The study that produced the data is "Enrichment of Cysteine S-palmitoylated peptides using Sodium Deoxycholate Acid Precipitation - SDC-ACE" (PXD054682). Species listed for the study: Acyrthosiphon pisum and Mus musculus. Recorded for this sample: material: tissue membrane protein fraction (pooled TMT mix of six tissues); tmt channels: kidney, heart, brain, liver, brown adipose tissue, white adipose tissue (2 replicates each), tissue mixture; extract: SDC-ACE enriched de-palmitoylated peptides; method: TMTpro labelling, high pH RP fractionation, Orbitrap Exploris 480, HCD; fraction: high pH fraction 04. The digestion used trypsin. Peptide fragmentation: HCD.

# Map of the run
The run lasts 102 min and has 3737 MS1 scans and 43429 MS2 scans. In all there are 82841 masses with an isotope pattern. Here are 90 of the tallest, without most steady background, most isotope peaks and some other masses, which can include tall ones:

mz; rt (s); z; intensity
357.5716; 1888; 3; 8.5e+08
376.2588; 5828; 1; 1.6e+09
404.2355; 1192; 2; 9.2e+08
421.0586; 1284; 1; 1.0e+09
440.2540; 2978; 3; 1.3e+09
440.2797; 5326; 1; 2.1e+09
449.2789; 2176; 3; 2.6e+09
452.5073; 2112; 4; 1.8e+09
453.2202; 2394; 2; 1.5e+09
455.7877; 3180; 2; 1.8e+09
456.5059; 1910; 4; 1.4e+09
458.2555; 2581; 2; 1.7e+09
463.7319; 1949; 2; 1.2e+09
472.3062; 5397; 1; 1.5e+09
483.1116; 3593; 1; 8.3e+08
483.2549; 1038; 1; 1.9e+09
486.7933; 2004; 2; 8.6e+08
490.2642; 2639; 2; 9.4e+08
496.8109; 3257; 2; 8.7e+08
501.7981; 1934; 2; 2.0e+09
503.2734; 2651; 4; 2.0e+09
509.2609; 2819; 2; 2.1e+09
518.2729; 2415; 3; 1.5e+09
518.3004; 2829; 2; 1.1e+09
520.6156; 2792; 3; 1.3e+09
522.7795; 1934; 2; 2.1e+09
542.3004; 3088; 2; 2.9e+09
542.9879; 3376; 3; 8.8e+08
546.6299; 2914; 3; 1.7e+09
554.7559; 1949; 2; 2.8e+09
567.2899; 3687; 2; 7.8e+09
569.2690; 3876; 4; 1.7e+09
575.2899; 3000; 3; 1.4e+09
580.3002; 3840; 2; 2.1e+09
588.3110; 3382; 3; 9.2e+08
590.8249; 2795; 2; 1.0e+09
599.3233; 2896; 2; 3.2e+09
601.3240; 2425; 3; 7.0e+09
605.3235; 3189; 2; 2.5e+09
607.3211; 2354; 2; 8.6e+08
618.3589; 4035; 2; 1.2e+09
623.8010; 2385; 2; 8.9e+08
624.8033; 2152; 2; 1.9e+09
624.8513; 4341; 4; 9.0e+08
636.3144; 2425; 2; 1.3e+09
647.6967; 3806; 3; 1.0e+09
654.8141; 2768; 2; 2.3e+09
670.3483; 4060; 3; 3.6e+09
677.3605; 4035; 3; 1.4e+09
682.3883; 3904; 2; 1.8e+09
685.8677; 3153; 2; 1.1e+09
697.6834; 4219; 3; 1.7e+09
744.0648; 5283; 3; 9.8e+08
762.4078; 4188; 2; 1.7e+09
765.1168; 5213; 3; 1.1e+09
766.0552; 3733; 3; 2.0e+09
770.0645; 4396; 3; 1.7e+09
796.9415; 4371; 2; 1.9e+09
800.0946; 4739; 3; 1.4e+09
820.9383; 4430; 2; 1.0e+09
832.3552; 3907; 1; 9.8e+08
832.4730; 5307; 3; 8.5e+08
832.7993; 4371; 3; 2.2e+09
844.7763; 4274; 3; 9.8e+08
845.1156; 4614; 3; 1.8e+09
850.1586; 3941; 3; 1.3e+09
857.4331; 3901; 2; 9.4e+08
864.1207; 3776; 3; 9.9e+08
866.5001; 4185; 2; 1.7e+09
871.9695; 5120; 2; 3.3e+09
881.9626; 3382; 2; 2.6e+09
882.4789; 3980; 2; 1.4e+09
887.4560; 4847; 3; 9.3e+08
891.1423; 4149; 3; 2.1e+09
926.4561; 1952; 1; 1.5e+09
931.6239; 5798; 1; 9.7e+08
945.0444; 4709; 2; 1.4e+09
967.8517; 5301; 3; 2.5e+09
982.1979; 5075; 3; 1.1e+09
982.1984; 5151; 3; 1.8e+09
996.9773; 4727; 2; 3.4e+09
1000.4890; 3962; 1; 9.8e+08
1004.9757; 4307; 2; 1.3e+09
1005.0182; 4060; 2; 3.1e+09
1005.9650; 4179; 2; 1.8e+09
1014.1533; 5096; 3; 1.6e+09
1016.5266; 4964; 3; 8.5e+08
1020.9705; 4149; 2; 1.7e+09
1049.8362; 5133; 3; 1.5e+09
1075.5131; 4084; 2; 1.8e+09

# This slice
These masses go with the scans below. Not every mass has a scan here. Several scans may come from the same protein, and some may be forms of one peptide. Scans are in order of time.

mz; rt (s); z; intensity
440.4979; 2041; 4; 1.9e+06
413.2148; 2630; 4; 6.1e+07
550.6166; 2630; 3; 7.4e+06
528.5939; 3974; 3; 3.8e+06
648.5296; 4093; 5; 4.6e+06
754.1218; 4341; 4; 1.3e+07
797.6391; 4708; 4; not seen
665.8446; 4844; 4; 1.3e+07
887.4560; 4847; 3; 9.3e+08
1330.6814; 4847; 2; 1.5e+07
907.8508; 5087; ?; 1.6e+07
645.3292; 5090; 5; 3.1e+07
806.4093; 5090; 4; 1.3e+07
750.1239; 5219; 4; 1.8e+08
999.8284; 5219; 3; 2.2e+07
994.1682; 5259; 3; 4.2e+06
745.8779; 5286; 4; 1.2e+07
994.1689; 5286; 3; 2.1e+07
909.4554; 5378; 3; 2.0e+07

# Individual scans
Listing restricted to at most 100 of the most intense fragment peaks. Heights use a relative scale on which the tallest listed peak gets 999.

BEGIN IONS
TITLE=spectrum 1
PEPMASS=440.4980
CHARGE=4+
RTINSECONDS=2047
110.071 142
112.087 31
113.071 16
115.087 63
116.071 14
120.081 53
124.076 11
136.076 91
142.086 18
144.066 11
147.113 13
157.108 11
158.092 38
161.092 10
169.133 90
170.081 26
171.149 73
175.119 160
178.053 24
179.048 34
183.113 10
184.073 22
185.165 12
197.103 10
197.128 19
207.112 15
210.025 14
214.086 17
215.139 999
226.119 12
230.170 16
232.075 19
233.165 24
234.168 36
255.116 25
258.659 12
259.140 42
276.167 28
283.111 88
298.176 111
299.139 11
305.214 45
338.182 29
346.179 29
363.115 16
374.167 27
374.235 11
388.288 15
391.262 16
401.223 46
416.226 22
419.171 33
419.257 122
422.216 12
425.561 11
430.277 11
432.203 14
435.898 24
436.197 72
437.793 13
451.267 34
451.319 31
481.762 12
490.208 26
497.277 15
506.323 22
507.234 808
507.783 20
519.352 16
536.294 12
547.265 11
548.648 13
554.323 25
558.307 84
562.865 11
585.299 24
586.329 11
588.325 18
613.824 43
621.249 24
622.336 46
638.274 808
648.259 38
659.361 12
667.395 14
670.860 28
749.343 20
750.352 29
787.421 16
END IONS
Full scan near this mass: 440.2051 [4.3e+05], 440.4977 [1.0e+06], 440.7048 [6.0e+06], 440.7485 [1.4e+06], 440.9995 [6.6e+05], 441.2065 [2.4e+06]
What each peak is:
y(1)	175.12
y(2)	338.18
y(3)	451.27
y(4)	588.33
y(5)	659.36
y(6)	787.42
y(8)(2+)	507.78
y(9)(2+)	558.31
y(10)(2+)	622.34
y(11)(2+)	670.86
b(1)	419.26
b(8)(2+)	586.33
y(1)-H2O	157.11
y(1)-NH3	158.09
y(10)-NH3(2+)	613.82
a(1)	391.26
H immonium	110.07
R-NH3 immonium	112.09
Y immonium	136.08
whole tag	305.21
Potential peptides:
1. [+304.2071]-NPQTARQAHLYR	confident, 99%

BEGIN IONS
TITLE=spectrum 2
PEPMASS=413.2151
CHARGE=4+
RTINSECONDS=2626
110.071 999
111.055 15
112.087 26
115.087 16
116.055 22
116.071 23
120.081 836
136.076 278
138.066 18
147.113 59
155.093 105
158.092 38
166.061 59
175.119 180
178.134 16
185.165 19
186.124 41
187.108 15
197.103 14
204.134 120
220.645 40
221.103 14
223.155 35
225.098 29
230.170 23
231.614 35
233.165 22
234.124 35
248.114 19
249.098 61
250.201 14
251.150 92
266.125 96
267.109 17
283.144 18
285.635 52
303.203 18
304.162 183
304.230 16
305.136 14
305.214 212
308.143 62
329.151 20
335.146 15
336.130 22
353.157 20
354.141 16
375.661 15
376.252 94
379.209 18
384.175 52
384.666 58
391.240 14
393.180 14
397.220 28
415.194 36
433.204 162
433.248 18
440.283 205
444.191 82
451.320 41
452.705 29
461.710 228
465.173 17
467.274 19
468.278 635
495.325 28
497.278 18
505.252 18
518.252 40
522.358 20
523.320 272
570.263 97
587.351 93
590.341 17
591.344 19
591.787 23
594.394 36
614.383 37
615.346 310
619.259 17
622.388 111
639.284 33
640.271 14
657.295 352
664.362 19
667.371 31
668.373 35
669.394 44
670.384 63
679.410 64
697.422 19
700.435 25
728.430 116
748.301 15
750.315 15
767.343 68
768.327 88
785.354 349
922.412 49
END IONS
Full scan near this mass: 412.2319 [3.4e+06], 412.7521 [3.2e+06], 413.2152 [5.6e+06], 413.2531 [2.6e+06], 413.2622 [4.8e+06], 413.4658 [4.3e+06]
What each peak is:
y(1)	175.12
y(2)	304.16
y(3)	433.20
y(4)	570.26
y(4)(2+)	285.64
y(5)	657.30
y(5)(2+)	329.15
y(6)	785.35
y(6)(2+)	393.18
y(7)	922.41
y(7)(2+)	461.71
y(7)(3+)	308.14
y(8)(2+)	518.25
y(9)(2+)	591.79
b(1)	468.28
b(2)	615.35
b(3)	728.43
b(4)(2+)	433.25
b(5)(2+)	497.28
y(1)-NH3	158.09
y(3)-H2O	415.19
y(5)-H2O	639.28
y(5)-NH3	640.27
y(6)-H2O	767.34
y(6)-NH3	768.33
y(6)-H2O(2+)	384.18
y(6)-NH3(2+)	384.67
y(7)-H2O(2+)	452.71
a(1)	440.28
a(2)	587.35
a(3)	700.44
SH-CO internal	197.10
LH-CO internal	223.16
SH internal	225.10
HE-H2O internal	249.10
LH internal	251.15
HQ internal	266.13
HE internal	267.11
HQS-H2O internal	335.15
SHE-H2O internal	336.13
HQS internal	353.16
SHE internal	354.14
LHQ internal	379.21
H immonium	110.07
R-NH3 immonium	112.09
F immonium	120.08
Y immonium	136.08
whole tag	305.21
Potential peptides:
1. [+304.2071]-YFLHQSHEER	confident, 99%

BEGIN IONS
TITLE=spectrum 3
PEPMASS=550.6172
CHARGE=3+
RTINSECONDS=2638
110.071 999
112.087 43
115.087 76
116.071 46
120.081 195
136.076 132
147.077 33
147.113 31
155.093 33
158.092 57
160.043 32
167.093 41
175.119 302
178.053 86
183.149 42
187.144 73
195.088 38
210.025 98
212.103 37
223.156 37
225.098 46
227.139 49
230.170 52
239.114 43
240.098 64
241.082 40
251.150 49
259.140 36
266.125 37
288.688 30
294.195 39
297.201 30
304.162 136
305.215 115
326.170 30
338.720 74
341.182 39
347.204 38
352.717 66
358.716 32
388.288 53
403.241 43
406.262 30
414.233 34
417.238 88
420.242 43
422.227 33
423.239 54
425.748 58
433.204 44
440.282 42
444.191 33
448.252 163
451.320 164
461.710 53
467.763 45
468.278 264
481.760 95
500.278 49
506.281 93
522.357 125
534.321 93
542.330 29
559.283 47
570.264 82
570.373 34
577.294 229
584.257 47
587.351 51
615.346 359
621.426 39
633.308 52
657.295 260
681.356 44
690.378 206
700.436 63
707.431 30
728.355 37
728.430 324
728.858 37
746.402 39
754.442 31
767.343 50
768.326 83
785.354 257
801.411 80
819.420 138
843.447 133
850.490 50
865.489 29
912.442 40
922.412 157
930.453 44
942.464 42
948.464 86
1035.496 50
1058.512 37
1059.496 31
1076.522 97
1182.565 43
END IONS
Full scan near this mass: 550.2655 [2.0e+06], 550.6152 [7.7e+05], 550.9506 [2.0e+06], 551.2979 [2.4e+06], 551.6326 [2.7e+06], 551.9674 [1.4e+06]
Same neutral mass as scan 2, at another charge and at about the same time. The peaks in common include that scan's y(1), y(2), y(3), y(4), y(5), y(6), y(7) and y(7)(2+).
What each peak is:
y(1)	175.12
y(2)	304.16
y(3)	433.20
y(4)	570.26
y(5)	657.30
y(6)	785.35
y(7)	922.41
y(7)(2+)	461.71
y(8)	1035.50
y(9)	1182.57
b(1)	468.28
b(2)	615.35
b(3)	728.43
b(4)	865.49
y(1)-NH3	158.09
y(6)-H2O	767.34
y(6)-NH3	768.33
a(1)	440.28
a(2)	587.35
a(3)	700.44
LH-CO internal	223.16
SH internal	225.10
LH internal	251.15
HQ internal	266.13
H immonium	110.07
R-NH3 immonium	112.09
F immonium	120.08
Y immonium	136.08
whole tag	305.22
Potential peptides:
1. [+304.2071]-YFLHQSHEER	confident, 99%

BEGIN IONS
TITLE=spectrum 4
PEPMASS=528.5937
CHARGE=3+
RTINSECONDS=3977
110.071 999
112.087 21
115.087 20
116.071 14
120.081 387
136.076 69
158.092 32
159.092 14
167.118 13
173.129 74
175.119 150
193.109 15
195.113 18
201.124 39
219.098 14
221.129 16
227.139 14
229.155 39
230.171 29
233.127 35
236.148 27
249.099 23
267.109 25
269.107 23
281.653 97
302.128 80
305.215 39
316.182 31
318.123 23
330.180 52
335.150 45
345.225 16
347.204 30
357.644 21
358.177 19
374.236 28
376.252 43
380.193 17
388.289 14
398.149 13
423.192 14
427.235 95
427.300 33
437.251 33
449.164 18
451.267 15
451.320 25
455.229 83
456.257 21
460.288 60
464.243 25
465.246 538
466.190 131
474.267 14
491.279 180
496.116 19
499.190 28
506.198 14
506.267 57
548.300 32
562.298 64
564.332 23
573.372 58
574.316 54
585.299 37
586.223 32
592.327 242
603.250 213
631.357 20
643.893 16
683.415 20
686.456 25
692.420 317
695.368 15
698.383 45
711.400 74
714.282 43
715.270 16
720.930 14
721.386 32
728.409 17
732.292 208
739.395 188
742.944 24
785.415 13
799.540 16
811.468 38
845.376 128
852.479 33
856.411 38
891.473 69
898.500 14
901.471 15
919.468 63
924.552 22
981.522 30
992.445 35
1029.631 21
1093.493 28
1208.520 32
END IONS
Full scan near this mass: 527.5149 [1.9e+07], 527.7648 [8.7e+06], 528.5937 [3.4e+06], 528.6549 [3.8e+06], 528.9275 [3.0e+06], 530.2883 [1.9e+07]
What each peak is:
y(1)	175.12
y(2)	335.15
y(3)	466.19
y(4)	603.25
y(4)(2+)	302.13
y(5)	732.29
y(6)	845.38
y(6)(2+)	423.19
y(7)	992.45
y(8)	1093.49
y(9)	1208.52
b(1)	376.25
b(2)	491.28
b(3)	592.33
b(4)	739.40
b(5)	852.48
b(6)	981.52
y(1)-NH3	158.09
y(2)-NH3	318.12
y(3)-NH3	449.16
y(4)-NH3	586.22
y(5)-H2O	714.28
y(5)-NH3	715.27
y(5)-H2O(2+)	357.64
b(3)-H2O	574.32
b(4)-H2O	721.39
a(3)	564.33
a(4)	711.40
EH-H2O internal	249.10
EH internal	267.11
HM internal	269.11
LEH internal	380.19
EHM internal	398.15
H immonium	110.07
R-NH3 immonium	112.09
F immonium	120.08
whole tag	305.22
Potential peptides:
1. [+304.2071]-ADTFLEHMC[+57.0215]R	confident, 99%

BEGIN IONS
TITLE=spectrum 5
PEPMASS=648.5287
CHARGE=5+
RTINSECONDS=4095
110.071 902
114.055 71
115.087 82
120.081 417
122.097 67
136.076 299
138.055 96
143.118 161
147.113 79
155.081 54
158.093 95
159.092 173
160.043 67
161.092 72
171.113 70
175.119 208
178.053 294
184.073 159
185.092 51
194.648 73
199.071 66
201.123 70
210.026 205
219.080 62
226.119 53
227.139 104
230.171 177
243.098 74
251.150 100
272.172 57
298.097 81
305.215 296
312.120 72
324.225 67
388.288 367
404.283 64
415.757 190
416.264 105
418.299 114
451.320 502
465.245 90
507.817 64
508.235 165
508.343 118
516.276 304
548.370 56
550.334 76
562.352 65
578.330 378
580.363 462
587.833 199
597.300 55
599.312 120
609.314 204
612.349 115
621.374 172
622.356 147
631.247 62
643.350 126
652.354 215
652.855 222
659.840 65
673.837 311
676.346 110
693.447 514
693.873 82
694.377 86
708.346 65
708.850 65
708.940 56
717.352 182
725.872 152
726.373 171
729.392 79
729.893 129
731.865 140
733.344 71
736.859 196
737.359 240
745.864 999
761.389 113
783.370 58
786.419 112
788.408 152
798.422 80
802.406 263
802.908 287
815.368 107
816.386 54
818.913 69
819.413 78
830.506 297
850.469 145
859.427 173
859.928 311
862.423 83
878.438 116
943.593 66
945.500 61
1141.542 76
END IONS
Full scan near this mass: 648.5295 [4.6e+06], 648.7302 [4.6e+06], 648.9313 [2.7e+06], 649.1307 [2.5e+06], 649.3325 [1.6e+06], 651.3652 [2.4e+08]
What each peak is:
y(1)	451.32
y(2)	580.36
y(3)	693.45
y(4)	830.51
y(4)(2+)	415.76
y(5)	943.59
y(6)(2+)	507.82
y(7)(2+)	587.83
y(8)(2+)	652.35
y(9)(2+)	725.87
y(10)(2+)	761.39
b(6)(2+)	516.28
b(7)(2+)	609.31
b(8)(2+)	673.84
b(9)(2+)	717.35
b(10)(2+)	745.86
b(11)(2+)	802.41
b(12)(2+)	859.43
y(2)-H2O	562.35
y(8)-H2O(2+)	643.35
y(9)-CH4SO(2+)	693.87
y(10)-CH4SO(2+)	729.39
b(9)-H2O(2+)	708.35
b(10)-H2O(2+)	736.86
GL-CO internal	143.12
GL internal	171.11
AM[+15.9949] internal	219.08
LH internal	251.15
H immonium	110.07
W immonium	159.09
whole tag	305.22
y(8)(2+)+i	652.86
y(9)-CH4SO(2+)+i	694.38
b(9)-H2O(2+)+i	708.85
y(9)(2+)+i	726.37
y(10)-CH4SO(2+)+i	729.89
b(10)-H2O(2+)+i	737.36
b(11)(2+)+i	802.91
b(12)(2+)+i	859.93
Potential peptides:
1. K[+304.2071]PDRDDWESGLNAM[+15.9949]EC[+57.0215]ALHLEK[+304.2071]	possible, 60%
2. [+304.2071]-KPDRDDWESGLNAM[+15.9949]EC[+57.0215]ALHLEK[+304.2071]	possible, 40%
Too few site-determining ions to place the modification firmly.

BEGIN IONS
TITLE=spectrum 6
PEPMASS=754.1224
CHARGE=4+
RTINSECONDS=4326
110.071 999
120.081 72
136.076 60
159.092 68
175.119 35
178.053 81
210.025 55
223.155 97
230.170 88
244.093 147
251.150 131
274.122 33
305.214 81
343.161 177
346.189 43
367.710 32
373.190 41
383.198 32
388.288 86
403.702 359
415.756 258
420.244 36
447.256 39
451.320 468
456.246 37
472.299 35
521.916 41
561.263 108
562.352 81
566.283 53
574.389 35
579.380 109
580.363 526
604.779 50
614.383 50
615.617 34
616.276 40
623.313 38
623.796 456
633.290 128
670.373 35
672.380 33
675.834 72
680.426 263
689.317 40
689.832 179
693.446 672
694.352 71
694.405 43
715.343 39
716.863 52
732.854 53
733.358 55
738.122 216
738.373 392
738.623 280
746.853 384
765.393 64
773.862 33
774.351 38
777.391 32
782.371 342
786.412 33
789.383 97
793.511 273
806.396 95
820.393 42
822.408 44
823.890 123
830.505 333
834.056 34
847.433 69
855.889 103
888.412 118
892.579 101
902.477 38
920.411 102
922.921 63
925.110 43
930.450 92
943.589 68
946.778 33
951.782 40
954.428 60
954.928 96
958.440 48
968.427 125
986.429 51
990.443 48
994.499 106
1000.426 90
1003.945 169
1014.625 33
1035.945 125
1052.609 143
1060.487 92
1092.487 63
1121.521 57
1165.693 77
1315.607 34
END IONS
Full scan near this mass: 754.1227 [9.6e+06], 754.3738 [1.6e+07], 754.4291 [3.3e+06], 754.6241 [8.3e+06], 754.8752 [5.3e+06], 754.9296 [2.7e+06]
What each peak is:
y(1)	451.32
y(2)	580.36
y(3)	693.45
y(4)	830.51
y(4)(2+)	415.76
y(5)	943.59
y(5)(2+)	472.30
y(6)	1014.63
b(1)	420.24
b(3)(2+)	346.19
b(4)	806.40
b(4)(2+)	403.70
b(6)	1121.52
b(6)(2+)	561.26
b(7)(2+)	604.78
b(8)(2+)	633.29
b(9)(2+)	689.83
b(10)(2+)	746.85
b(11)(2+)	782.37
b(12)(2+)	855.89
b(13)(2+)	920.41
b(14)(2+)	1000.43
b(15)(2+)	1035.95
b(16)(2+)	1092.49
b(17)(3+)	774.35
y(2)-H2O	562.35
y(9)-H2O(2+)	716.86
b(11)-NH3(2+)	773.86
precursor-CH4SO(4+)	738.12
LH-CO internal	223.16
LH internal	251.15
H immonium	110.07
W immonium	159.09
whole tag	305.21
precursor-CH4SO(4+)+i	738.37
precursor-CH4SO(4+)+2i	738.62
Potential peptides:
1. [+304.2071]-DRDDWESGLNAM[+15.9949]EC[+57.0215]ALHLEK[+304.2071]	confident, 99%

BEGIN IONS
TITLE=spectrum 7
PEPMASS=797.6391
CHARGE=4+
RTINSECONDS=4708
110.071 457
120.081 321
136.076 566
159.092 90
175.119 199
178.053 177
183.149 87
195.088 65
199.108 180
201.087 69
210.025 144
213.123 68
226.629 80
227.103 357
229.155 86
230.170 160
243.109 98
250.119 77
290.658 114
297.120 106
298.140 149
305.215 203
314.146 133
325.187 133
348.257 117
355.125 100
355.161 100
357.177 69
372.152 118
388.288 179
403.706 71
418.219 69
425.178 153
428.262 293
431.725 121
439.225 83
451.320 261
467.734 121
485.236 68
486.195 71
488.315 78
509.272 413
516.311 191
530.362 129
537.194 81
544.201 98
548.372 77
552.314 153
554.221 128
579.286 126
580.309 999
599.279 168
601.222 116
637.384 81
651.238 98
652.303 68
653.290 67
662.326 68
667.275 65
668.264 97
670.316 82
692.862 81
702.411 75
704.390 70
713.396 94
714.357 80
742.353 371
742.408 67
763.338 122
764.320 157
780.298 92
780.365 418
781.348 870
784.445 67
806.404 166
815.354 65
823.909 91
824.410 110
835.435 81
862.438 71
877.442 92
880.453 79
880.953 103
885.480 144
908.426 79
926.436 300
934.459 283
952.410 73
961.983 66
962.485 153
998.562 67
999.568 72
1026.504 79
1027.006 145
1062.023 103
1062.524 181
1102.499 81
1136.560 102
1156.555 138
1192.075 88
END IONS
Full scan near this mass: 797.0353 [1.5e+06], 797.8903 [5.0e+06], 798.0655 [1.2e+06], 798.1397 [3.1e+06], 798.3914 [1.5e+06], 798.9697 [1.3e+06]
What each peak is:
y(5)	544.20
y(6)	601.22
y(8)	815.35
y(9)	952.41
y(10)(2+)	692.86
y(12)(2+)	823.91
y(13)(2+)	880.45
y(14)(2+)	961.98
y(15)(2+)	1026.50
y(16)(2+)	1062.02
b(2)	509.27
b(3)	580.31
b(5)	806.40
b(6)	877.44
b(7)	934.46
b(3)-CH4SO	516.31
b(5)-CH4SO	742.41
a(3)	552.31
APE internal	298.14
GAPE internal	355.16
H immonium	110.07
F immonium	120.08
Y immonium	136.08
whole tag	305.22
y(12)(2+)+i	824.41
y(13)(2+)+i	880.95
y(15)(2+)+i	1027.01
y(16)(2+)+i	1062.52
Potential peptides:
1. [+304.2071]-M[+15.9949]GAPEAGMAEYLFDK[+304.2071]HTLGHGDES	confident, 99%

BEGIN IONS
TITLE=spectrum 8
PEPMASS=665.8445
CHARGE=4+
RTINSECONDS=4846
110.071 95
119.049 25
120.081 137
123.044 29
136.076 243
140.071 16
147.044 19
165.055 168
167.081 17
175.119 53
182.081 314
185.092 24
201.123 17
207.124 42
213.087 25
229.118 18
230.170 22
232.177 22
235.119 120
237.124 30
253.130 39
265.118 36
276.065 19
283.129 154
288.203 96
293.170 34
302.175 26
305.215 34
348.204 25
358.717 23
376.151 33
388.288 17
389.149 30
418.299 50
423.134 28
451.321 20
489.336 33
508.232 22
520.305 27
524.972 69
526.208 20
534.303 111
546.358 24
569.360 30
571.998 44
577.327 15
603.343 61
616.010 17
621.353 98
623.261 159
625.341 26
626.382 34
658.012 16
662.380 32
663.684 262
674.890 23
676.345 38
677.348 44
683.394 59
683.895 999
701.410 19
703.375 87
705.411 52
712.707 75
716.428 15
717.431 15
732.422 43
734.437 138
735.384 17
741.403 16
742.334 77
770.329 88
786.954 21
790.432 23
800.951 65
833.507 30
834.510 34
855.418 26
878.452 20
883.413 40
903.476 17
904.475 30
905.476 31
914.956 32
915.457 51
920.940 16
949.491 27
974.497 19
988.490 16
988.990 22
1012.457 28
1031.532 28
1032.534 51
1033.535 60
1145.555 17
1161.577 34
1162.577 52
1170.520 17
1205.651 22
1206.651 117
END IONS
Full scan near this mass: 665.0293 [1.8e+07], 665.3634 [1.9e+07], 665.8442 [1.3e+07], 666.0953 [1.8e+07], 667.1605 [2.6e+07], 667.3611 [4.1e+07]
What each peak is:
y(1)	182.08
y(2)	283.13
b(1)	418.30
b(2)	489.34
b(4)	705.41
b(5)(2+)	569.36
b(6)(2+)	626.38
b(7)(2+)	683.90
b(8)(2+)	732.42
b(9)(2+)	800.95
b(9)(3+)	534.30
b(10)(3+)	572.00
b(11)(3+)	625.34
b(12)(3+)	663.68
b(13)(3+)	712.71
y(2)-H2O	265.12
b(7)-H2O(2+)	674.89
DP-CO internal	185.09
PH-CO internal	207.12
DP internal	213.09
PH internal	235.12
C[+57.0215]D internal	276.07
PHL internal	348.20
LC[+57.0215]D internal	389.15
C[+57.0215]DF internal	423.13
PHLC[+57.0215] internal	508.23
HLC[+57.0215]D internal	526.21
PHLC[+57.0215]D internal	623.26
DK[+304.2071]N internal	662.38
PHLC[+57.0215]DF internal	770.33
H immonium	110.07
F immonium	120.08
Y immonium	136.08
whole tag	305.22
Potential peptides:
1. [+304.2071]-LATDK[+304.2071]NDPHLC[+57.0215]DFIETY	confident, 99%

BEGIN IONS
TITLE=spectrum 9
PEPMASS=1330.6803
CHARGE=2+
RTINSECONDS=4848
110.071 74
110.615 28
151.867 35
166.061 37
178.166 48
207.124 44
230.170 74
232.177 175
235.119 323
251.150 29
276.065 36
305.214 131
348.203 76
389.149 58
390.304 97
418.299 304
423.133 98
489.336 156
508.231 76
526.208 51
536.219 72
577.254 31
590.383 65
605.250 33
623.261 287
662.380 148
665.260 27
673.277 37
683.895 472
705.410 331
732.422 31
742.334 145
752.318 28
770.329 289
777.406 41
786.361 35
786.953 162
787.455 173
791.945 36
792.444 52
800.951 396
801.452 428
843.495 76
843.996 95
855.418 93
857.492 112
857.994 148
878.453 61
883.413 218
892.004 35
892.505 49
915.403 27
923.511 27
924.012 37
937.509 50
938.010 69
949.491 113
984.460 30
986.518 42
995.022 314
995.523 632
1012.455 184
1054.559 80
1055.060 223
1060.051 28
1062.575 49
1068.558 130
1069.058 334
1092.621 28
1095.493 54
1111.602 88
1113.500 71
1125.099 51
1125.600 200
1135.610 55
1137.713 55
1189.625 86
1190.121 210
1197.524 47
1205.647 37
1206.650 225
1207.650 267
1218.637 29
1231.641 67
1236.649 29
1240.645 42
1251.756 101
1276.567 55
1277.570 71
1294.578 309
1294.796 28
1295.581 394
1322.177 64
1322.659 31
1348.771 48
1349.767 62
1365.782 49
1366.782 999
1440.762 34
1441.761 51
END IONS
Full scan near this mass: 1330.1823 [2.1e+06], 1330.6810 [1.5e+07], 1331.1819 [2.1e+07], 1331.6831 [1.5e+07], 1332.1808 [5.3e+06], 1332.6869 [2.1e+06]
Same neutral mass as scan 8, in a different charge state and at about the same time. Shared peaks include scan 8's b(1), b(2), b(4), b(8)(2+) and b(9)(2+).
What each peak is:
y(9)	1197.52
y(10)	1294.58
b(1)	418.30
b(2)	489.34
b(3)	590.38
b(4)	705.41
b(5)	1137.71
b(6)	1251.76
b(7)	1366.78
b(8)(2+)	732.42
b(9)(2+)	800.95
b(10)(2+)	857.49
b(11)(2+)	937.51
b(12)(2+)	995.02
b(13)(2+)	1068.56
b(14)(2+)	1125.10
b(15)(2+)	1189.63
y(10)-H2O	1276.57
b(7)-H2O	1348.77
b(7)-NH3	1349.77
b(9)-H2O(2+)	791.95
b(9)-NH3(2+)	792.44
b(12)-NH3(2+)	986.52
b(13)-NH3(2+)	1060.05
b(16)-NH3(2+)	1231.64
a(1)	390.30
precursor-NH3(2+)	1322.18
PHL internal	348.20
LC[+57.0215]D internal	389.15
C[+57.0215]DF internal	423.13
PHLC[+57.0215] internal	508.23
HLC[+57.0215]D internal	526.21
LC[+57.0215]DF internal	536.22
PHLC[+57.0215]D internal	623.26
DK[+304.2071]N internal	662.38
PHLC[+57.0215]DF internal	770.33
DK[+304.2071]ND internal	777.41
H immonium	110.07
whole tag	305.21
b(9)(2+)+i	801.45
b(10)(2+)+i	857.99
b(11)(2+)+i	938.01
b(12)(2+)+i	995.52
b(15)(2+)+i	1190.12
y(10)-H2O+i	1277.57
y(10)+i	1295.58
Potential peptides:
1. [+304.2071]-LATDK[+304.2071]NDPHLC[+57.0215]DFIETY	confident, 99%

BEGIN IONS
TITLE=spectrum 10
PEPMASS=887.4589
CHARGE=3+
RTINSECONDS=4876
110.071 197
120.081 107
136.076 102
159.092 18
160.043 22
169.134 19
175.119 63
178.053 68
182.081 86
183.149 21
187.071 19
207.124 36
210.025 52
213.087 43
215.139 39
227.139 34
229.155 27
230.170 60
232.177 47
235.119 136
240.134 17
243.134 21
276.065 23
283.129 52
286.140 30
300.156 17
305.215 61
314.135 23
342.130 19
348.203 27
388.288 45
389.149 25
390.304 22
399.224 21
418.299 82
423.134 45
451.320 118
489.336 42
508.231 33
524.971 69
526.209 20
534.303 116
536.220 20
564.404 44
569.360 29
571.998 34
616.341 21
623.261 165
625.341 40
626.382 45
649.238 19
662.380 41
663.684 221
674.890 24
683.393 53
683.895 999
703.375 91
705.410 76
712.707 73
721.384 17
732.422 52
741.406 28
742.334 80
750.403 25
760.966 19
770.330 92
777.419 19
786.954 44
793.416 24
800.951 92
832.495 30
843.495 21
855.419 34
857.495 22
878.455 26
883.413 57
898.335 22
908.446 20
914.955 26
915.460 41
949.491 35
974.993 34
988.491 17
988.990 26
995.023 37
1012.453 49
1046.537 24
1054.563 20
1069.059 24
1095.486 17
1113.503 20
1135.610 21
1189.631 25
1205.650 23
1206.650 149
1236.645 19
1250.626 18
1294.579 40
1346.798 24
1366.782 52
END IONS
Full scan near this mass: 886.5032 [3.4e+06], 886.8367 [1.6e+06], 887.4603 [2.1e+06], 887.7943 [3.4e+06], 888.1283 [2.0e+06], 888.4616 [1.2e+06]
The same neutral mass as scan 8, at another charge. Recurring here: scan 8's b(4), b(5)(2+), b(6)(2+), b(7)(2+), b(8)(2+), b(9)(2+), y(1) and y(2).
What each peak is:
y(1)	182.08
y(2)	283.13
y(10)	1294.58
b(1)	418.30
b(2)	489.34
b(4)	705.41
b(5)(2+)	569.36
b(6)(2+)	626.38
b(7)	1366.78
b(7)(2+)	683.90
b(8)(2+)	732.42
b(9)(2+)	800.95
b(10)(2+)	857.50
b(12)(2+)	995.02
b(7)-H2O(2+)	674.89
a(1)	390.30
PHL internal	348.20
LC[+57.0215]D internal	389.15
C[+57.0215]DF internal	423.13
PHLC[+57.0215] internal	508.23
HLC[+57.0215]D internal	526.21
LC[+57.0215]DF internal	536.22
PHLC[+57.0215]D internal	623.26
DK[+304.2071]N internal	662.38
PHLC[+57.0215]DF internal	770.33
H immonium	110.07
F immonium	120.08
Y immonium	136.08
whole tag	305.22
Potential peptides:
1. [+304.2071]-LATDK[+304.2071]NDPHLC[+57.0215]DFIETY	confident, 99%

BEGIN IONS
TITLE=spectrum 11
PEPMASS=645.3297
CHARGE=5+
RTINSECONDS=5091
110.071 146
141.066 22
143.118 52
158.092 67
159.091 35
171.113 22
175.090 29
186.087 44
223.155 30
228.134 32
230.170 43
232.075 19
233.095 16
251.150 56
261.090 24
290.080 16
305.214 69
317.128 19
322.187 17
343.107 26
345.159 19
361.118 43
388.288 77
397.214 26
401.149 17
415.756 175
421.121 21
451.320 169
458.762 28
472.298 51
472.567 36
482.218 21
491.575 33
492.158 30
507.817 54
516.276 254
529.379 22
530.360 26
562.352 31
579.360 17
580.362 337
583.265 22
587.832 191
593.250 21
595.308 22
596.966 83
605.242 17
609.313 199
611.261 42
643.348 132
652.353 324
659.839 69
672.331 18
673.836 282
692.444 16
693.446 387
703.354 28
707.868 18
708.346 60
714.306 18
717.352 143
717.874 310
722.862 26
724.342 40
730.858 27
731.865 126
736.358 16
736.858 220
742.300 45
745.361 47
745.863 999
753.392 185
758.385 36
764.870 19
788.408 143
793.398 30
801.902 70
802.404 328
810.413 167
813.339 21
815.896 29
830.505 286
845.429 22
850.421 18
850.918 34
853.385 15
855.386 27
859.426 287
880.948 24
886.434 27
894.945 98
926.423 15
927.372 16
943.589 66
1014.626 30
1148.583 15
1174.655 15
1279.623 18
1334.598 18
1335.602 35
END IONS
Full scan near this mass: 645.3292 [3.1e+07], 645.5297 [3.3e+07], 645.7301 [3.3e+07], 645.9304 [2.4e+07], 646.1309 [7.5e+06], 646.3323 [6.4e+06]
Relative to scan 6, this peptide measures about 209.15 Da heavier. The peaks in common include scan 6's y(1), y(2), y(3), y(4), y(4)(2+), y(5), y(5)(2+) and y(6).
What each peak is:
y(1)	451.32
y(2)	580.36
y(3)	693.45
y(4)	830.51
y(4)(2+)	415.76
y(5)	943.59
y(5)(2+)	472.30
y(6)	1014.63
y(6)(2+)	507.82
y(7)	1174.66
y(7)(2+)	587.83
y(8)(2+)	652.35
y(9)(2+)	717.87
y(10)(2+)	753.39
y(11)(2+)	810.41
b(2)	530.36
b(5)(2+)	458.76
b(6)(2+)	516.28
b(7)(2+)	609.31
b(8)(2+)	673.84
b(9)(2+)	717.35
b(10)(2+)	745.86
b(11)(2+)	802.40
b(12)(2+)	859.43
b(13)(2+)	894.95
b(13)(3+)	596.97
y(2)-H2O	562.35
y(8)-H2O(2+)	643.35
y(11)-NH3(2+)	801.90
b(9)-H2O(2+)	708.35
b(10)-H2O(2+)	736.86
b(11)-H2O(2+)	793.40
b(12)-H2O(2+)	850.42
b(12)-NH3(2+)	850.92
b(13)-NH3(2+)	886.43
GL-CO internal	143.12
NA-CO internal	158.09
GL internal	171.11
NA internal	186.09
LH-CO internal	223.16
LN internal	228.13
C[+57.0215]A internal	232.08
ME-CO internal	233.10
LH internal	251.15
ME internal	261.09
EC[+57.0215] internal	290.08
NAM internal	317.13
ALH internal	322.19
EC[+57.0215]A-H2O internal	343.11
C[+57.0215]AL internal	345.16
EC[+57.0215]A internal	361.12
MEC[+57.0215] internal	421.12
C[+57.0215]ALH internal	482.22
AMEC[+57.0215] internal	492.16
H immonium	110.07
W immonium	159.09
whole tag	305.21
Potential peptides:
1. K[+304.2071]PDRDDWESGLNAMEC[+57.0215]ALHLEK[+304.2071]	probable, 95%
2. [+304.2071]-KPDRDDWESGLNAMEC[+57.0215]ALHLEK[+304.2071]	unlikely, 5%
Too few site-determining ions to place the modification firmly.

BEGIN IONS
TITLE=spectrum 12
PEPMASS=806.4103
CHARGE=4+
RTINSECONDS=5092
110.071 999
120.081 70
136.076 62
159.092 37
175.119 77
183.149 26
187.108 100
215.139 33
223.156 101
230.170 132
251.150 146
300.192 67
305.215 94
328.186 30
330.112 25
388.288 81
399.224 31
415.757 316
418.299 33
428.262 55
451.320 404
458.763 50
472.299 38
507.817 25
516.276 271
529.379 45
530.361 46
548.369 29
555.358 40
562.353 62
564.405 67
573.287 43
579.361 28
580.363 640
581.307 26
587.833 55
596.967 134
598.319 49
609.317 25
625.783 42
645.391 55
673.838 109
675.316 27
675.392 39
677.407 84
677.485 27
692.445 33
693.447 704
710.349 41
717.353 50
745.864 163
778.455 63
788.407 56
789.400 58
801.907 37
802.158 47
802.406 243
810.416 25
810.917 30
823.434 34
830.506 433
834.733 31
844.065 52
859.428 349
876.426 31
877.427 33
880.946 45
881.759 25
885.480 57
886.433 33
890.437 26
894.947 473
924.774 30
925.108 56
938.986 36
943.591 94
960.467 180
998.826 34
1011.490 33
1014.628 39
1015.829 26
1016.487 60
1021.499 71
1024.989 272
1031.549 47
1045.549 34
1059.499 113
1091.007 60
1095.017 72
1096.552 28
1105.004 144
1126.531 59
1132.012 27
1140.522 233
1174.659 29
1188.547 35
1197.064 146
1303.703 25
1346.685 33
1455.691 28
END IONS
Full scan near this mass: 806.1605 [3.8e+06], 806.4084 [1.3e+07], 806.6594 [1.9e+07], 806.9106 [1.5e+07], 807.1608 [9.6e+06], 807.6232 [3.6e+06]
Same neutral mass as scan 11, at another charge and at about the same time. The peaks in common include scan 11's y(4)(2+), y(5), y(5)(2+), y(6), y(6)(2+), y(7), y(7)(2+) and y(11)(2+).
What each peak is:
y(1)	451.32
y(2)	580.36
y(3)	693.45
y(4)	830.51
y(4)(2+)	415.76
y(5)	943.59
y(5)(2+)	472.30
y(6)	1014.63
y(6)(2+)	507.82
y(7)	1174.66
y(7)(2+)	587.83
y(8)	1303.70
y(11)(2+)	810.42
y(14)(2+)	938.99
y(16)(2+)	1096.55
b(2)	530.36
b(3)	645.39
b(5)(2+)	458.76
b(6)	1031.55
b(6)(2+)	516.28
b(7)(2+)	609.32
b(8)(2+)	673.84
b(9)(2+)	717.35
b(10)(2+)	745.86
b(11)(2+)	802.41
b(12)(2+)	859.43
b(12)(3+)	573.29
b(13)(2+)	894.95
b(13)(3+)	596.97
b(14)(2+)	960.47
b(15)(2+)	1024.99
b(16)(2+)	1105.00
b(17)(2+)	1140.52
b(18)(2+)	1197.06
b(19)(3+)	844.07
b(20)(3+)	881.76
b(21)(3+)	924.77
y(2)-H2O	562.35
b(13)-NH3(2+)	886.43
b(17)-NH3(2+)	1132.01
b(18)-NH3(2+)	1188.55
precursor-H2O(4+)	801.91
precursor-NH3(4+)	802.16
LH-CO internal	223.16
LH internal	251.15
H immonium	110.07
W immonium	159.09
whole tag	305.22
y(11)(2+)+i	810.92
b(21)(3+)+i	925.11
Potential peptides:
1. K[+304.2071]PDRDDWESGLNAMEC[+57.0215]ALHLEK[+304.2071]	probable, 85%
2. [+304.2071]-KPDRDDWESGLNAMEC[+57.0215]ALHLEK[+304.2071]	unlikely, 10%
Too few site-determining ions to place the modification firmly.

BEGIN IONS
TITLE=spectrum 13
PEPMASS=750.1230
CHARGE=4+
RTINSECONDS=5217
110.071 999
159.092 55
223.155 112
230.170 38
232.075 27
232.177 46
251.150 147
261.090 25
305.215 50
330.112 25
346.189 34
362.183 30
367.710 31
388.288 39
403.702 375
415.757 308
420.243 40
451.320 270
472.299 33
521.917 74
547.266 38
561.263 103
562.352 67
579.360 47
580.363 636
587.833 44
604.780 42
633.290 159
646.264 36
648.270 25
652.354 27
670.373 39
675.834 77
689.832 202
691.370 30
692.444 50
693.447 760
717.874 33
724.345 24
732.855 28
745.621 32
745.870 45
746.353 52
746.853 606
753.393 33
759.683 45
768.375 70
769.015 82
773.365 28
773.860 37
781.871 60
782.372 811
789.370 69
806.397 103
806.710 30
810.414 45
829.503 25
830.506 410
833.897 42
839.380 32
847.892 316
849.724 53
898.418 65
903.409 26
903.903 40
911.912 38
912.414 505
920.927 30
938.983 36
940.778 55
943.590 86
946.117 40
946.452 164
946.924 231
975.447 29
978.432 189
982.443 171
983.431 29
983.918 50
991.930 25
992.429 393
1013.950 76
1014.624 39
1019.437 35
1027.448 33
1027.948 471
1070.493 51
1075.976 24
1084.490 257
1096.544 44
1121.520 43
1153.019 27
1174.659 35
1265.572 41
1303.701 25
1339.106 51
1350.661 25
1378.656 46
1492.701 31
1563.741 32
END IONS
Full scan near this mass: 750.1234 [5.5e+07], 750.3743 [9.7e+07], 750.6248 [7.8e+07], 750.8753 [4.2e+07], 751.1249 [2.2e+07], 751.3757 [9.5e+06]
Relative to scan 6, the neutral mass is about 16.00 Da lighter. The peaks in common include that scan's y(1), y(2), y(3), y(4), y(4)(2+), y(5), y(5)(2+) and y(6). Moved by the same mass, divided by the ion's charge: that scan's b(12)(2+) to 847.89, b(13)(2+) to 912.41, b(14)(2+) to 992.43, b(15)(2+) to 1027.95, b(16)(2+) to 1084.49.
What each peak is:
y(1)	451.32
y(2)	580.36
y(3)	693.45
y(4)	830.51
y(4)(2+)	415.76
y(5)	943.59
y(5)(2+)	472.30
y(6)	1014.62
y(7)	1174.66
y(7)(2+)	587.83
y(8)	1303.70
y(8)(2+)	652.35
y(9)(2+)	717.87
y(10)(2+)	753.39
y(11)(2+)	810.41
y(14)(2+)	938.98
y(16)(2+)	1096.54
b(1)	420.24
b(3)	691.37
b(3)(2+)	346.19
b(4)	806.40
b(4)(2+)	403.70
b(6)	1121.52
b(6)(2+)	561.26
b(7)(2+)	604.78
b(8)	1265.57
b(8)(2+)	633.29
b(9)	1378.66
b(9)(2+)	689.83
b(10)	1492.70
b(10)(2+)	746.85
b(11)	1563.74
b(11)(2+)	782.37
b(12)(2+)	847.89
b(13)(2+)	912.41
b(14)(2+)	992.43
b(15)(2+)	1027.95
b(16)(2+)	1084.49
b(17)(2+)	1153.02
b(17)(3+)	769.02
b(18)(3+)	806.71
b(19)(3+)	849.72
y(2)-H2O	562.35
b(4)-NH3	789.37
b(5)-NH3	975.45
b(11)-H2O(2+)	773.37
b(11)-NH3(2+)	773.86
b(12)-NH3(2+)	839.38
b(13)-H2O(2+)	903.41
b(13)-NH3(2+)	903.90
b(14)-H2O(2+)	983.43
b(14)-NH3(2+)	983.92
b(15)-NH3(2+)	1019.44
b(16)-NH3(2+)	1075.98
a(9)	1350.66
precursor-H2O(4+)	745.62
precursor-NH3(4+)	745.87
LH-CO internal	223.16
C[+57.0215]A internal	232.08
LH internal	251.15
ME internal	261.09
H immonium	110.07
W immonium	159.09
whole tag	305.22
Potential peptides:
1. [+304.2071]-DRDDWESGLNAMEC[+57.0215]ALHLEK[+304.2071]	confident, 99%

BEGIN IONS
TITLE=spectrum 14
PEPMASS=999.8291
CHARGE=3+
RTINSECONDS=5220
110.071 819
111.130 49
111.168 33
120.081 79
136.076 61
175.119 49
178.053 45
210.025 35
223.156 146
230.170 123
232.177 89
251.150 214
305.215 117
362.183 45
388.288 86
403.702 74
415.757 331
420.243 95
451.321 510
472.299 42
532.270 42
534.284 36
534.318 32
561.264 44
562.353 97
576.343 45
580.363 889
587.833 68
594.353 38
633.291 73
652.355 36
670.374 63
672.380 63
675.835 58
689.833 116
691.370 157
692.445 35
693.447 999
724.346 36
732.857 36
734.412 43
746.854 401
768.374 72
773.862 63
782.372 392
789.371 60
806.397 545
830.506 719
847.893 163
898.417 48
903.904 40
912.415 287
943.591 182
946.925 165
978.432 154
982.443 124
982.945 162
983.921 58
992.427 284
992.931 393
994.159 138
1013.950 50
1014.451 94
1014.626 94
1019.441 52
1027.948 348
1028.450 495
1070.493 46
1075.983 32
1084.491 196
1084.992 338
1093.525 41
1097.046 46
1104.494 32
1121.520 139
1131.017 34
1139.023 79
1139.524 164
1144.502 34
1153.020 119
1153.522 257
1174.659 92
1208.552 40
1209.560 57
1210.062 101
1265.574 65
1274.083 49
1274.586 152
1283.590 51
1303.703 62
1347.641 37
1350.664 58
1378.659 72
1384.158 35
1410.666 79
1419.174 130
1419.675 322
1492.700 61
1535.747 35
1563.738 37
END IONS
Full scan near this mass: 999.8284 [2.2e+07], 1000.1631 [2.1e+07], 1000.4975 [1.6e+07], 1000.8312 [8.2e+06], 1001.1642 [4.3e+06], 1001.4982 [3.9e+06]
Same neutral mass as scan 13, in a different charge state and at about the same time. The peaks in common include that scan's y(4)(2+), y(5), y(5)(2+), y(6), y(7), y(7)(2+), y(8) and y(8)(2+).
What each peak is:
y(1)	451.32
y(2)	580.36
y(3)	693.45
y(4)	830.51
y(4)(2+)	415.76
y(5)	943.59
y(5)(2+)	472.30
y(6)	1014.63
y(7)	1174.66
y(7)(2+)	587.83
y(8)	1303.70
y(8)(2+)	652.36
b(1)	420.24
b(2)	576.34
b(3)	691.37
b(4)	806.40
b(4)(2+)	403.70
b(6)	1121.52
b(6)(2+)	561.26
b(7)	1208.55
b(8)	1265.57
b(8)(2+)	633.29
b(9)	1378.66
b(9)(2+)	689.83
b(10)	1492.70
b(10)(2+)	746.85
b(11)	1563.74
b(11)(2+)	782.37
b(12)(2+)	847.89
b(13)(2+)	912.42
b(14)(2+)	992.43
b(15)(2+)	1027.95
b(16)(2+)	1084.49
b(17)(2+)	1153.02
b(18)(2+)	1209.56
b(19)(2+)	1274.08
y(2)-H2O	562.35
b(4)-NH3	789.37
b(6)-NH3	1104.49
b(11)-NH3(2+)	773.86
b(13)-NH3(2+)	903.90
b(14)-NH3(2+)	983.92
b(15)-NH3(2+)	1019.44
b(16)-NH3(2+)	1075.98
b(17)-NH3(2+)	1144.50
a(6)	1093.53
a(9)	1350.66
a(11)	1535.75
precursor-NH3(3+)	994.16
LH-CO internal	223.16
LH internal	251.15
H immonium	110.07
whole tag	305.22
b(14)(2+)+i	992.93
b(15)(2+)+i	1028.45
b(16)(2+)+i	1084.99
b(17)(2+)+i	1153.52
b(18)(2+)+i	1210.06
Potential peptides:
1. [+304.2071]-DRDDWESGLNAMEC[+57.0215]ALHLEK[+304.2071]	confident, 99%

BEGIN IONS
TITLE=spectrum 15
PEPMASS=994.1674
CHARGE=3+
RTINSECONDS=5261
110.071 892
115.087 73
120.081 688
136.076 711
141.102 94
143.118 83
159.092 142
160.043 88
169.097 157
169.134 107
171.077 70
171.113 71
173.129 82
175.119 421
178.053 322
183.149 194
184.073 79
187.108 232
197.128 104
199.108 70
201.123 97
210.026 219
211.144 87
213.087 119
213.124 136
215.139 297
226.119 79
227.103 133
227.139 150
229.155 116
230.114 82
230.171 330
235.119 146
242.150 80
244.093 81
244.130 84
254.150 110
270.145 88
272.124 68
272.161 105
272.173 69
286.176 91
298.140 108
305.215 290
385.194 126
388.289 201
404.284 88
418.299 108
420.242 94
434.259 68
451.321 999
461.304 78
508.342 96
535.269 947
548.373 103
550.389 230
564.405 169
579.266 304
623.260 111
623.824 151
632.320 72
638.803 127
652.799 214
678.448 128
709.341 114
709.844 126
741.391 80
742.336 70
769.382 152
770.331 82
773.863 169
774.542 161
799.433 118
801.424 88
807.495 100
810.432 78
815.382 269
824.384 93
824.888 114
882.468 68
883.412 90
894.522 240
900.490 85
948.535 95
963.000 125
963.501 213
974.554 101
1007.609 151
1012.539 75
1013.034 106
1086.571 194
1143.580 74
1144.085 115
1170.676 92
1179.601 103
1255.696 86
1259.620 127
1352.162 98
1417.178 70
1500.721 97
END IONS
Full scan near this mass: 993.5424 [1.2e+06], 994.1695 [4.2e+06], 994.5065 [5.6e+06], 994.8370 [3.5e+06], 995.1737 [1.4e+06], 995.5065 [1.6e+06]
What each peak is:
y(1)	451.32
y(2)	550.39
y(3)	678.45
y(4)	807.50
y(5)	894.52
y(6)	1007.61
y(7)	1170.68
b(1)	420.24
b(2)	535.27
b(3)	632.32
b(4)	769.38
b(4)(2+)	385.19
b(5)	882.47
b(7)(2+)	579.27
b(8)(2+)	652.80
b(9)(2+)	709.34
b(10)(2+)	773.86
b(11)(2+)	824.38
b(11)-H2O(2+)	815.38
a(4)	741.39
LS-CO internal	173.13
LS internal	201.12
DP internal	213.09
PH internal	235.12
PHLC[+57.0215]D internal	623.26
PHLC[+57.0215]DF internal	770.33
H immonium	110.07
F immonium	120.08
Y immonium	136.08
whole tag	305.22
b(9)(2+)+i	709.84
b(11)(2+)+i	824.89
Potential peptides:
1. [+304.2071]-N[+0.9840]DPHLC[+57.0215]DFIETYYLSEQVK[+304.2071]	confident, 99%

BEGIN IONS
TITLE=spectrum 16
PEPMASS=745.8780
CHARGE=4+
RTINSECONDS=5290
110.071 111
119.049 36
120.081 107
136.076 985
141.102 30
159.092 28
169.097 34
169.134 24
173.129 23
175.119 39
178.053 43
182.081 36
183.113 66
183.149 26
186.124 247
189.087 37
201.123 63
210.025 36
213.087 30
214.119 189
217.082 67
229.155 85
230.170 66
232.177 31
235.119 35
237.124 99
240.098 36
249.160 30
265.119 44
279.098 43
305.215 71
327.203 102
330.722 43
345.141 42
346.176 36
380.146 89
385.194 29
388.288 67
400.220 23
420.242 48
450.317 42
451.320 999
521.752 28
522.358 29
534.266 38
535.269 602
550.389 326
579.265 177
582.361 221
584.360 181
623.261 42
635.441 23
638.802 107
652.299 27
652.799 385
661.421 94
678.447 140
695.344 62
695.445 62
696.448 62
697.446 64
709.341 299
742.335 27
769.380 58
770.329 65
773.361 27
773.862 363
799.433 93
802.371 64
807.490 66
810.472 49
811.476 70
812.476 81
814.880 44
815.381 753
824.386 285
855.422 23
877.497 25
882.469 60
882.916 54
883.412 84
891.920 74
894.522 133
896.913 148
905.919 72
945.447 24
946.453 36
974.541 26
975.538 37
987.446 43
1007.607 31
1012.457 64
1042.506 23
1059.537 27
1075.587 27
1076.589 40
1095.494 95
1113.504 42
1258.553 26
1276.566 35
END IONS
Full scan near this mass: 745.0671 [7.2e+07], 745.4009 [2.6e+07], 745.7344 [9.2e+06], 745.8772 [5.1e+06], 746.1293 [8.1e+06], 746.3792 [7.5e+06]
Same neutral mass as scan 15, in a different charge state and at about the same time. Recurring here: that scan's b(10)(2+), b(11)(2+), y(1), y(2), y(3), y(4), y(5) and y(6).
What each peak is:
y(1)	451.32
y(2)	550.39
y(3)	678.45
y(4)	807.49
y(5)	894.52
y(6)	1007.61
b(1)	420.24
b(2)	535.27
b(4)	769.38
b(4)(2+)	385.19
b(5)	882.47
b(6)(2+)	521.75
b(7)(2+)	579.27
b(8)(2+)	652.80
b(9)(2+)	709.34
b(10)(2+)	773.86
b(11)(2+)	824.39
b(12)(2+)	905.92
b(13)(2+)	987.45
y(3)-NH3	661.42
y(5)-NH3	877.50
b(11)-H2O(2+)	815.38
b(12)-H2O(2+)	896.91
LS-CO internal	173.13
LS-H2O internal	183.11
SE-CO internal	189.09
LS internal	201.12
DP internal	213.09
SE internal	217.08
PH internal	235.12
TY-CO internal	237.12
TY internal	265.12
SEQ internal	345.14
PHLC[+57.0215]D internal	623.26
PHLC[+57.0215]DF internal	770.33
H immonium	110.07
F immonium	120.08
Y immonium	136.08
whole tag	305.22
Potential peptides:
1. [+304.2071]-N[+0.9840]DPHLC[+57.0215]DFIETYYLSEQVK[+304.2071]	confident, 99%

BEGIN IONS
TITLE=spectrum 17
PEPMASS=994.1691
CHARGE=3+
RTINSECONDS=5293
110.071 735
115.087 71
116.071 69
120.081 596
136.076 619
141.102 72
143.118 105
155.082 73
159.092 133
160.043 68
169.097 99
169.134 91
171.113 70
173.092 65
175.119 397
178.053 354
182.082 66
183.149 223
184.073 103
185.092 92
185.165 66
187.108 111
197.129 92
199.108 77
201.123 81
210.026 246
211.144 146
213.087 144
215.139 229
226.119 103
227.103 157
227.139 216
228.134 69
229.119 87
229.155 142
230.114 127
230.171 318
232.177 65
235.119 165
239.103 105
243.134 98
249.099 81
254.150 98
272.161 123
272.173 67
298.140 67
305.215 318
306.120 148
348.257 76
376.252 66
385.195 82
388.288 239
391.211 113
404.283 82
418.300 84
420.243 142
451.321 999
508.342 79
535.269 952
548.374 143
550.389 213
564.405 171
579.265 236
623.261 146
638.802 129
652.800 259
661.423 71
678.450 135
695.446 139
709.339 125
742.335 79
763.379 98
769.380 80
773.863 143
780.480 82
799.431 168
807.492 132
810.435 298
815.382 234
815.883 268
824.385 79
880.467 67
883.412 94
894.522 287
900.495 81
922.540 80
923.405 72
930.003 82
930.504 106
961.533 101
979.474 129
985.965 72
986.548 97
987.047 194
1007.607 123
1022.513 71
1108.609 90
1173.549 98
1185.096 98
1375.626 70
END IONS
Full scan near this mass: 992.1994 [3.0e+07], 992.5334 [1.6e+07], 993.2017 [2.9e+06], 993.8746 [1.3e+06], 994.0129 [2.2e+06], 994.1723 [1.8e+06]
The same neutral mass as scan 16, in a different charge state and at about the same time. Shared peaks include scan 16's b(10)(2+), b(11)(2+), y(1), y(2), y(3), y(4), y(5) and y(6).
What each peak is:
y(1)	451.32
y(2)	550.39
y(3)	678.45
y(4)	807.49
y(5)	894.52
y(6)	1007.61
b(1)	420.24
b(2)	535.27
b(4)	769.38
b(4)(2+)	385.20
b(7)(2+)	579.27
b(8)(2+)	652.80
b(9)(2+)	709.34
b(10)(2+)	773.86
b(11)(2+)	824.39
y(3)-NH3	661.42
b(11)-H2O(2+)	815.38
DP-CO internal	185.09
LS internal	201.12
DP internal	213.09
IE-CO internal	215.14
QV internal	228.13
PH internal	235.12
IE internal	243.13
PHLC[+57.0215]D internal	623.26
H immonium	110.07
F immonium	120.08
Y immonium	136.08
whole tag	305.22
b(11)-H2O(2+)+i	815.88
Potential peptides:
1. [+304.2071]-N[+0.9840]DPHLC[+57.0215]DFIETYYLSEQVK[+304.2071]	confident, 99%

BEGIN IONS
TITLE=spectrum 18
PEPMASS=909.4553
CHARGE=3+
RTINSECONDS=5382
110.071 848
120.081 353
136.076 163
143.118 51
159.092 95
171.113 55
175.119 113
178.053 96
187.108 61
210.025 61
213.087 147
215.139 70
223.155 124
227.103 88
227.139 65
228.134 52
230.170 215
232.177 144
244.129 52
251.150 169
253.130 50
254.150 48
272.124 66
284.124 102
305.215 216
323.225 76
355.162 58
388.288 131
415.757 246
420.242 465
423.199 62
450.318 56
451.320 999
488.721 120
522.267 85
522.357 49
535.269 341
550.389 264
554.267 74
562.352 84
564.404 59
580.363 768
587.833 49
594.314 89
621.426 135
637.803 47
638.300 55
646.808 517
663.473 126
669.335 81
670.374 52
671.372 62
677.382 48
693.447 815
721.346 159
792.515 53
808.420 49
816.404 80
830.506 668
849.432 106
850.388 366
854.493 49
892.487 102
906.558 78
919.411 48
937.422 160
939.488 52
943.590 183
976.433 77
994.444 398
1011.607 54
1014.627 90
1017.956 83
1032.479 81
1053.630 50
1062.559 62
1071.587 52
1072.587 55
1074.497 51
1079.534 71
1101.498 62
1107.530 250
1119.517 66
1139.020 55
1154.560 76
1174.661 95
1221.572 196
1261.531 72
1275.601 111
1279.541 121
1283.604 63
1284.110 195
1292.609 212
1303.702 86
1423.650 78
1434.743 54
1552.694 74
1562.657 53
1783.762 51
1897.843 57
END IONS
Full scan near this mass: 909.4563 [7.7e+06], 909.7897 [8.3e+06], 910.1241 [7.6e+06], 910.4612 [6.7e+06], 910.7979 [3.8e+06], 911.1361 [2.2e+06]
Relative to scan 13, this peptide measures about 271.12 Da lighter. The peaks in common include scan 13's y(3), y(4), y(4)(2+), y(5), y(6), y(7), y(7)(2+) and y(8). Moved by the same mass: that scan's b(4) to 535.27 (b(2) here), b(6) to 850.39 (b(4) here), b(8) to 994.44 (b(6) here), b(9) to 1107.53 (b(7) here), b(10) to 1221.57 (b(8) here).
What each peak is:
y(1)	451.32
y(2)	580.36
y(3)	693.45
y(4)	830.51
y(4)(2+)	415.76
y(5)	943.59
y(6)	1014.63
y(7)	1174.66
y(7)(2+)	587.83
y(8)	1303.70
y(9)	1434.74
y(15)(3+)	669.34
b(1)	420.24
b(2)	535.27
b(3)	721.35
b(4)	850.39
b(5)	937.42
b(6)	994.44
b(7)	1107.53
b(8)	1221.57
b(9)	1292.61
b(10)	1423.65
b(11)	1552.69
b(13)	1783.76
y(2)-H2O	562.35
b(5)-H2O	919.41
b(6)-H2O	976.43
a(7)	1079.53
GL-CO internal	143.12
GL internal	171.11
LH-CO internal	223.16
LN internal	228.13
LH internal	251.15
H immonium	110.07
W immonium	159.09
whole tag	305.22
Potential peptides:
1. [+304.2071]-DDWESGLNAMEC[+57.0215]ALHLEK[+304.2071]	confident, 99%

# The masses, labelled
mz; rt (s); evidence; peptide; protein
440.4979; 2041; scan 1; [+304.2071]-NPQTARQAHLYR; Pkm
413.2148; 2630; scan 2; [+304.2071]-YFLHQSHEER; Fth1
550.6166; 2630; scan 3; [+304.2071]-YFLHQSHEER; Fth1
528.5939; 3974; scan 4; [+304.2071]-ADTFLEHMC[+57.0215]R; Pkm
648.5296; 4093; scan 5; K[+304.2071]PDRDDWESGLNAM[+15.9949]EC[+57.0215]ALHLEK[+304.2071] (site uncertain); Fth1
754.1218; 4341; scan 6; [+304.2071]-DRDDWESGLNAM[+15.9949]EC[+57.0215]ALHLEK[+304.2071]; Fth1
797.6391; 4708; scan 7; [+304.2071]-M[+15.9949]GAPEAGMAEYLFDK[+304.2071]HTLGHGDES; Fth1
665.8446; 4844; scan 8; [+304.2071]-LATDK[+304.2071]NDPHLC[+57.0215]DFIETY; Fth1
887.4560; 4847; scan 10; [+304.2071]-LATDK[+304.2071]NDPHLC[+57.0215]DFIETY; Fth1
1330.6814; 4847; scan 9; [+304.2071]-LATDK[+304.2071]NDPHLC[+57.0215]DFIETY; Fth1
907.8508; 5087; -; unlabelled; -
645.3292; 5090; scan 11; K[+304.2071]PDRDDWESGLNAMEC[+57.0215]ALHLEK[+304.2071] (site uncertain); Fth1
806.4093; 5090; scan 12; K[+304.2071]PDRDDWESGLNAMEC[+57.0215]ALHLEK[+304.2071] (site uncertain); Fth1
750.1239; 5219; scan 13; [+304.2071]-DRDDWESGLNAMEC[+57.0215]ALHLEK[+304.2071]; Fth1
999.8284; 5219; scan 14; [+304.2071]-DRDDWESGLNAMEC[+57.0215]ALHLEK[+304.2071]; Fth1
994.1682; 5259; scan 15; [+304.2071]-N[+0.9840]DPHLC[+57.0215]DFIETYYLSEQVK[+304.2071]; Fth1
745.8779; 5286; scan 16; [+304.2071]-N[+0.9840]DPHLC[+57.0215]DFIETYYLSEQVK[+304.2071]; Fth1
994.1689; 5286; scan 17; [+304.2071]-N[+0.9840]DPHLC[+57.0215]DFIETYYLSEQVK[+304.2071]; Fth1
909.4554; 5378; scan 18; [+304.2071]-DDWESGLNAMEC[+57.0215]ALHLEK[+304.2071]; Fth1

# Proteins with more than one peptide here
- Scans 1 and 4: 2 peptides of Pyruvate kinase PKM (Pkm, P52480). These scans cover residues 23-32 and 456-467 of its 531 residues.
- Scans 2, 3, 5, 6, 7, 8, 9, 10, 11, 12, 13, 14, 15, 16, 17 and 18: 7 peptides of Ferritin heavy chain (Fth1, P09528). These scans cover residues 55-64, 88-109, 121-144 and 159-182 of its 182 residues.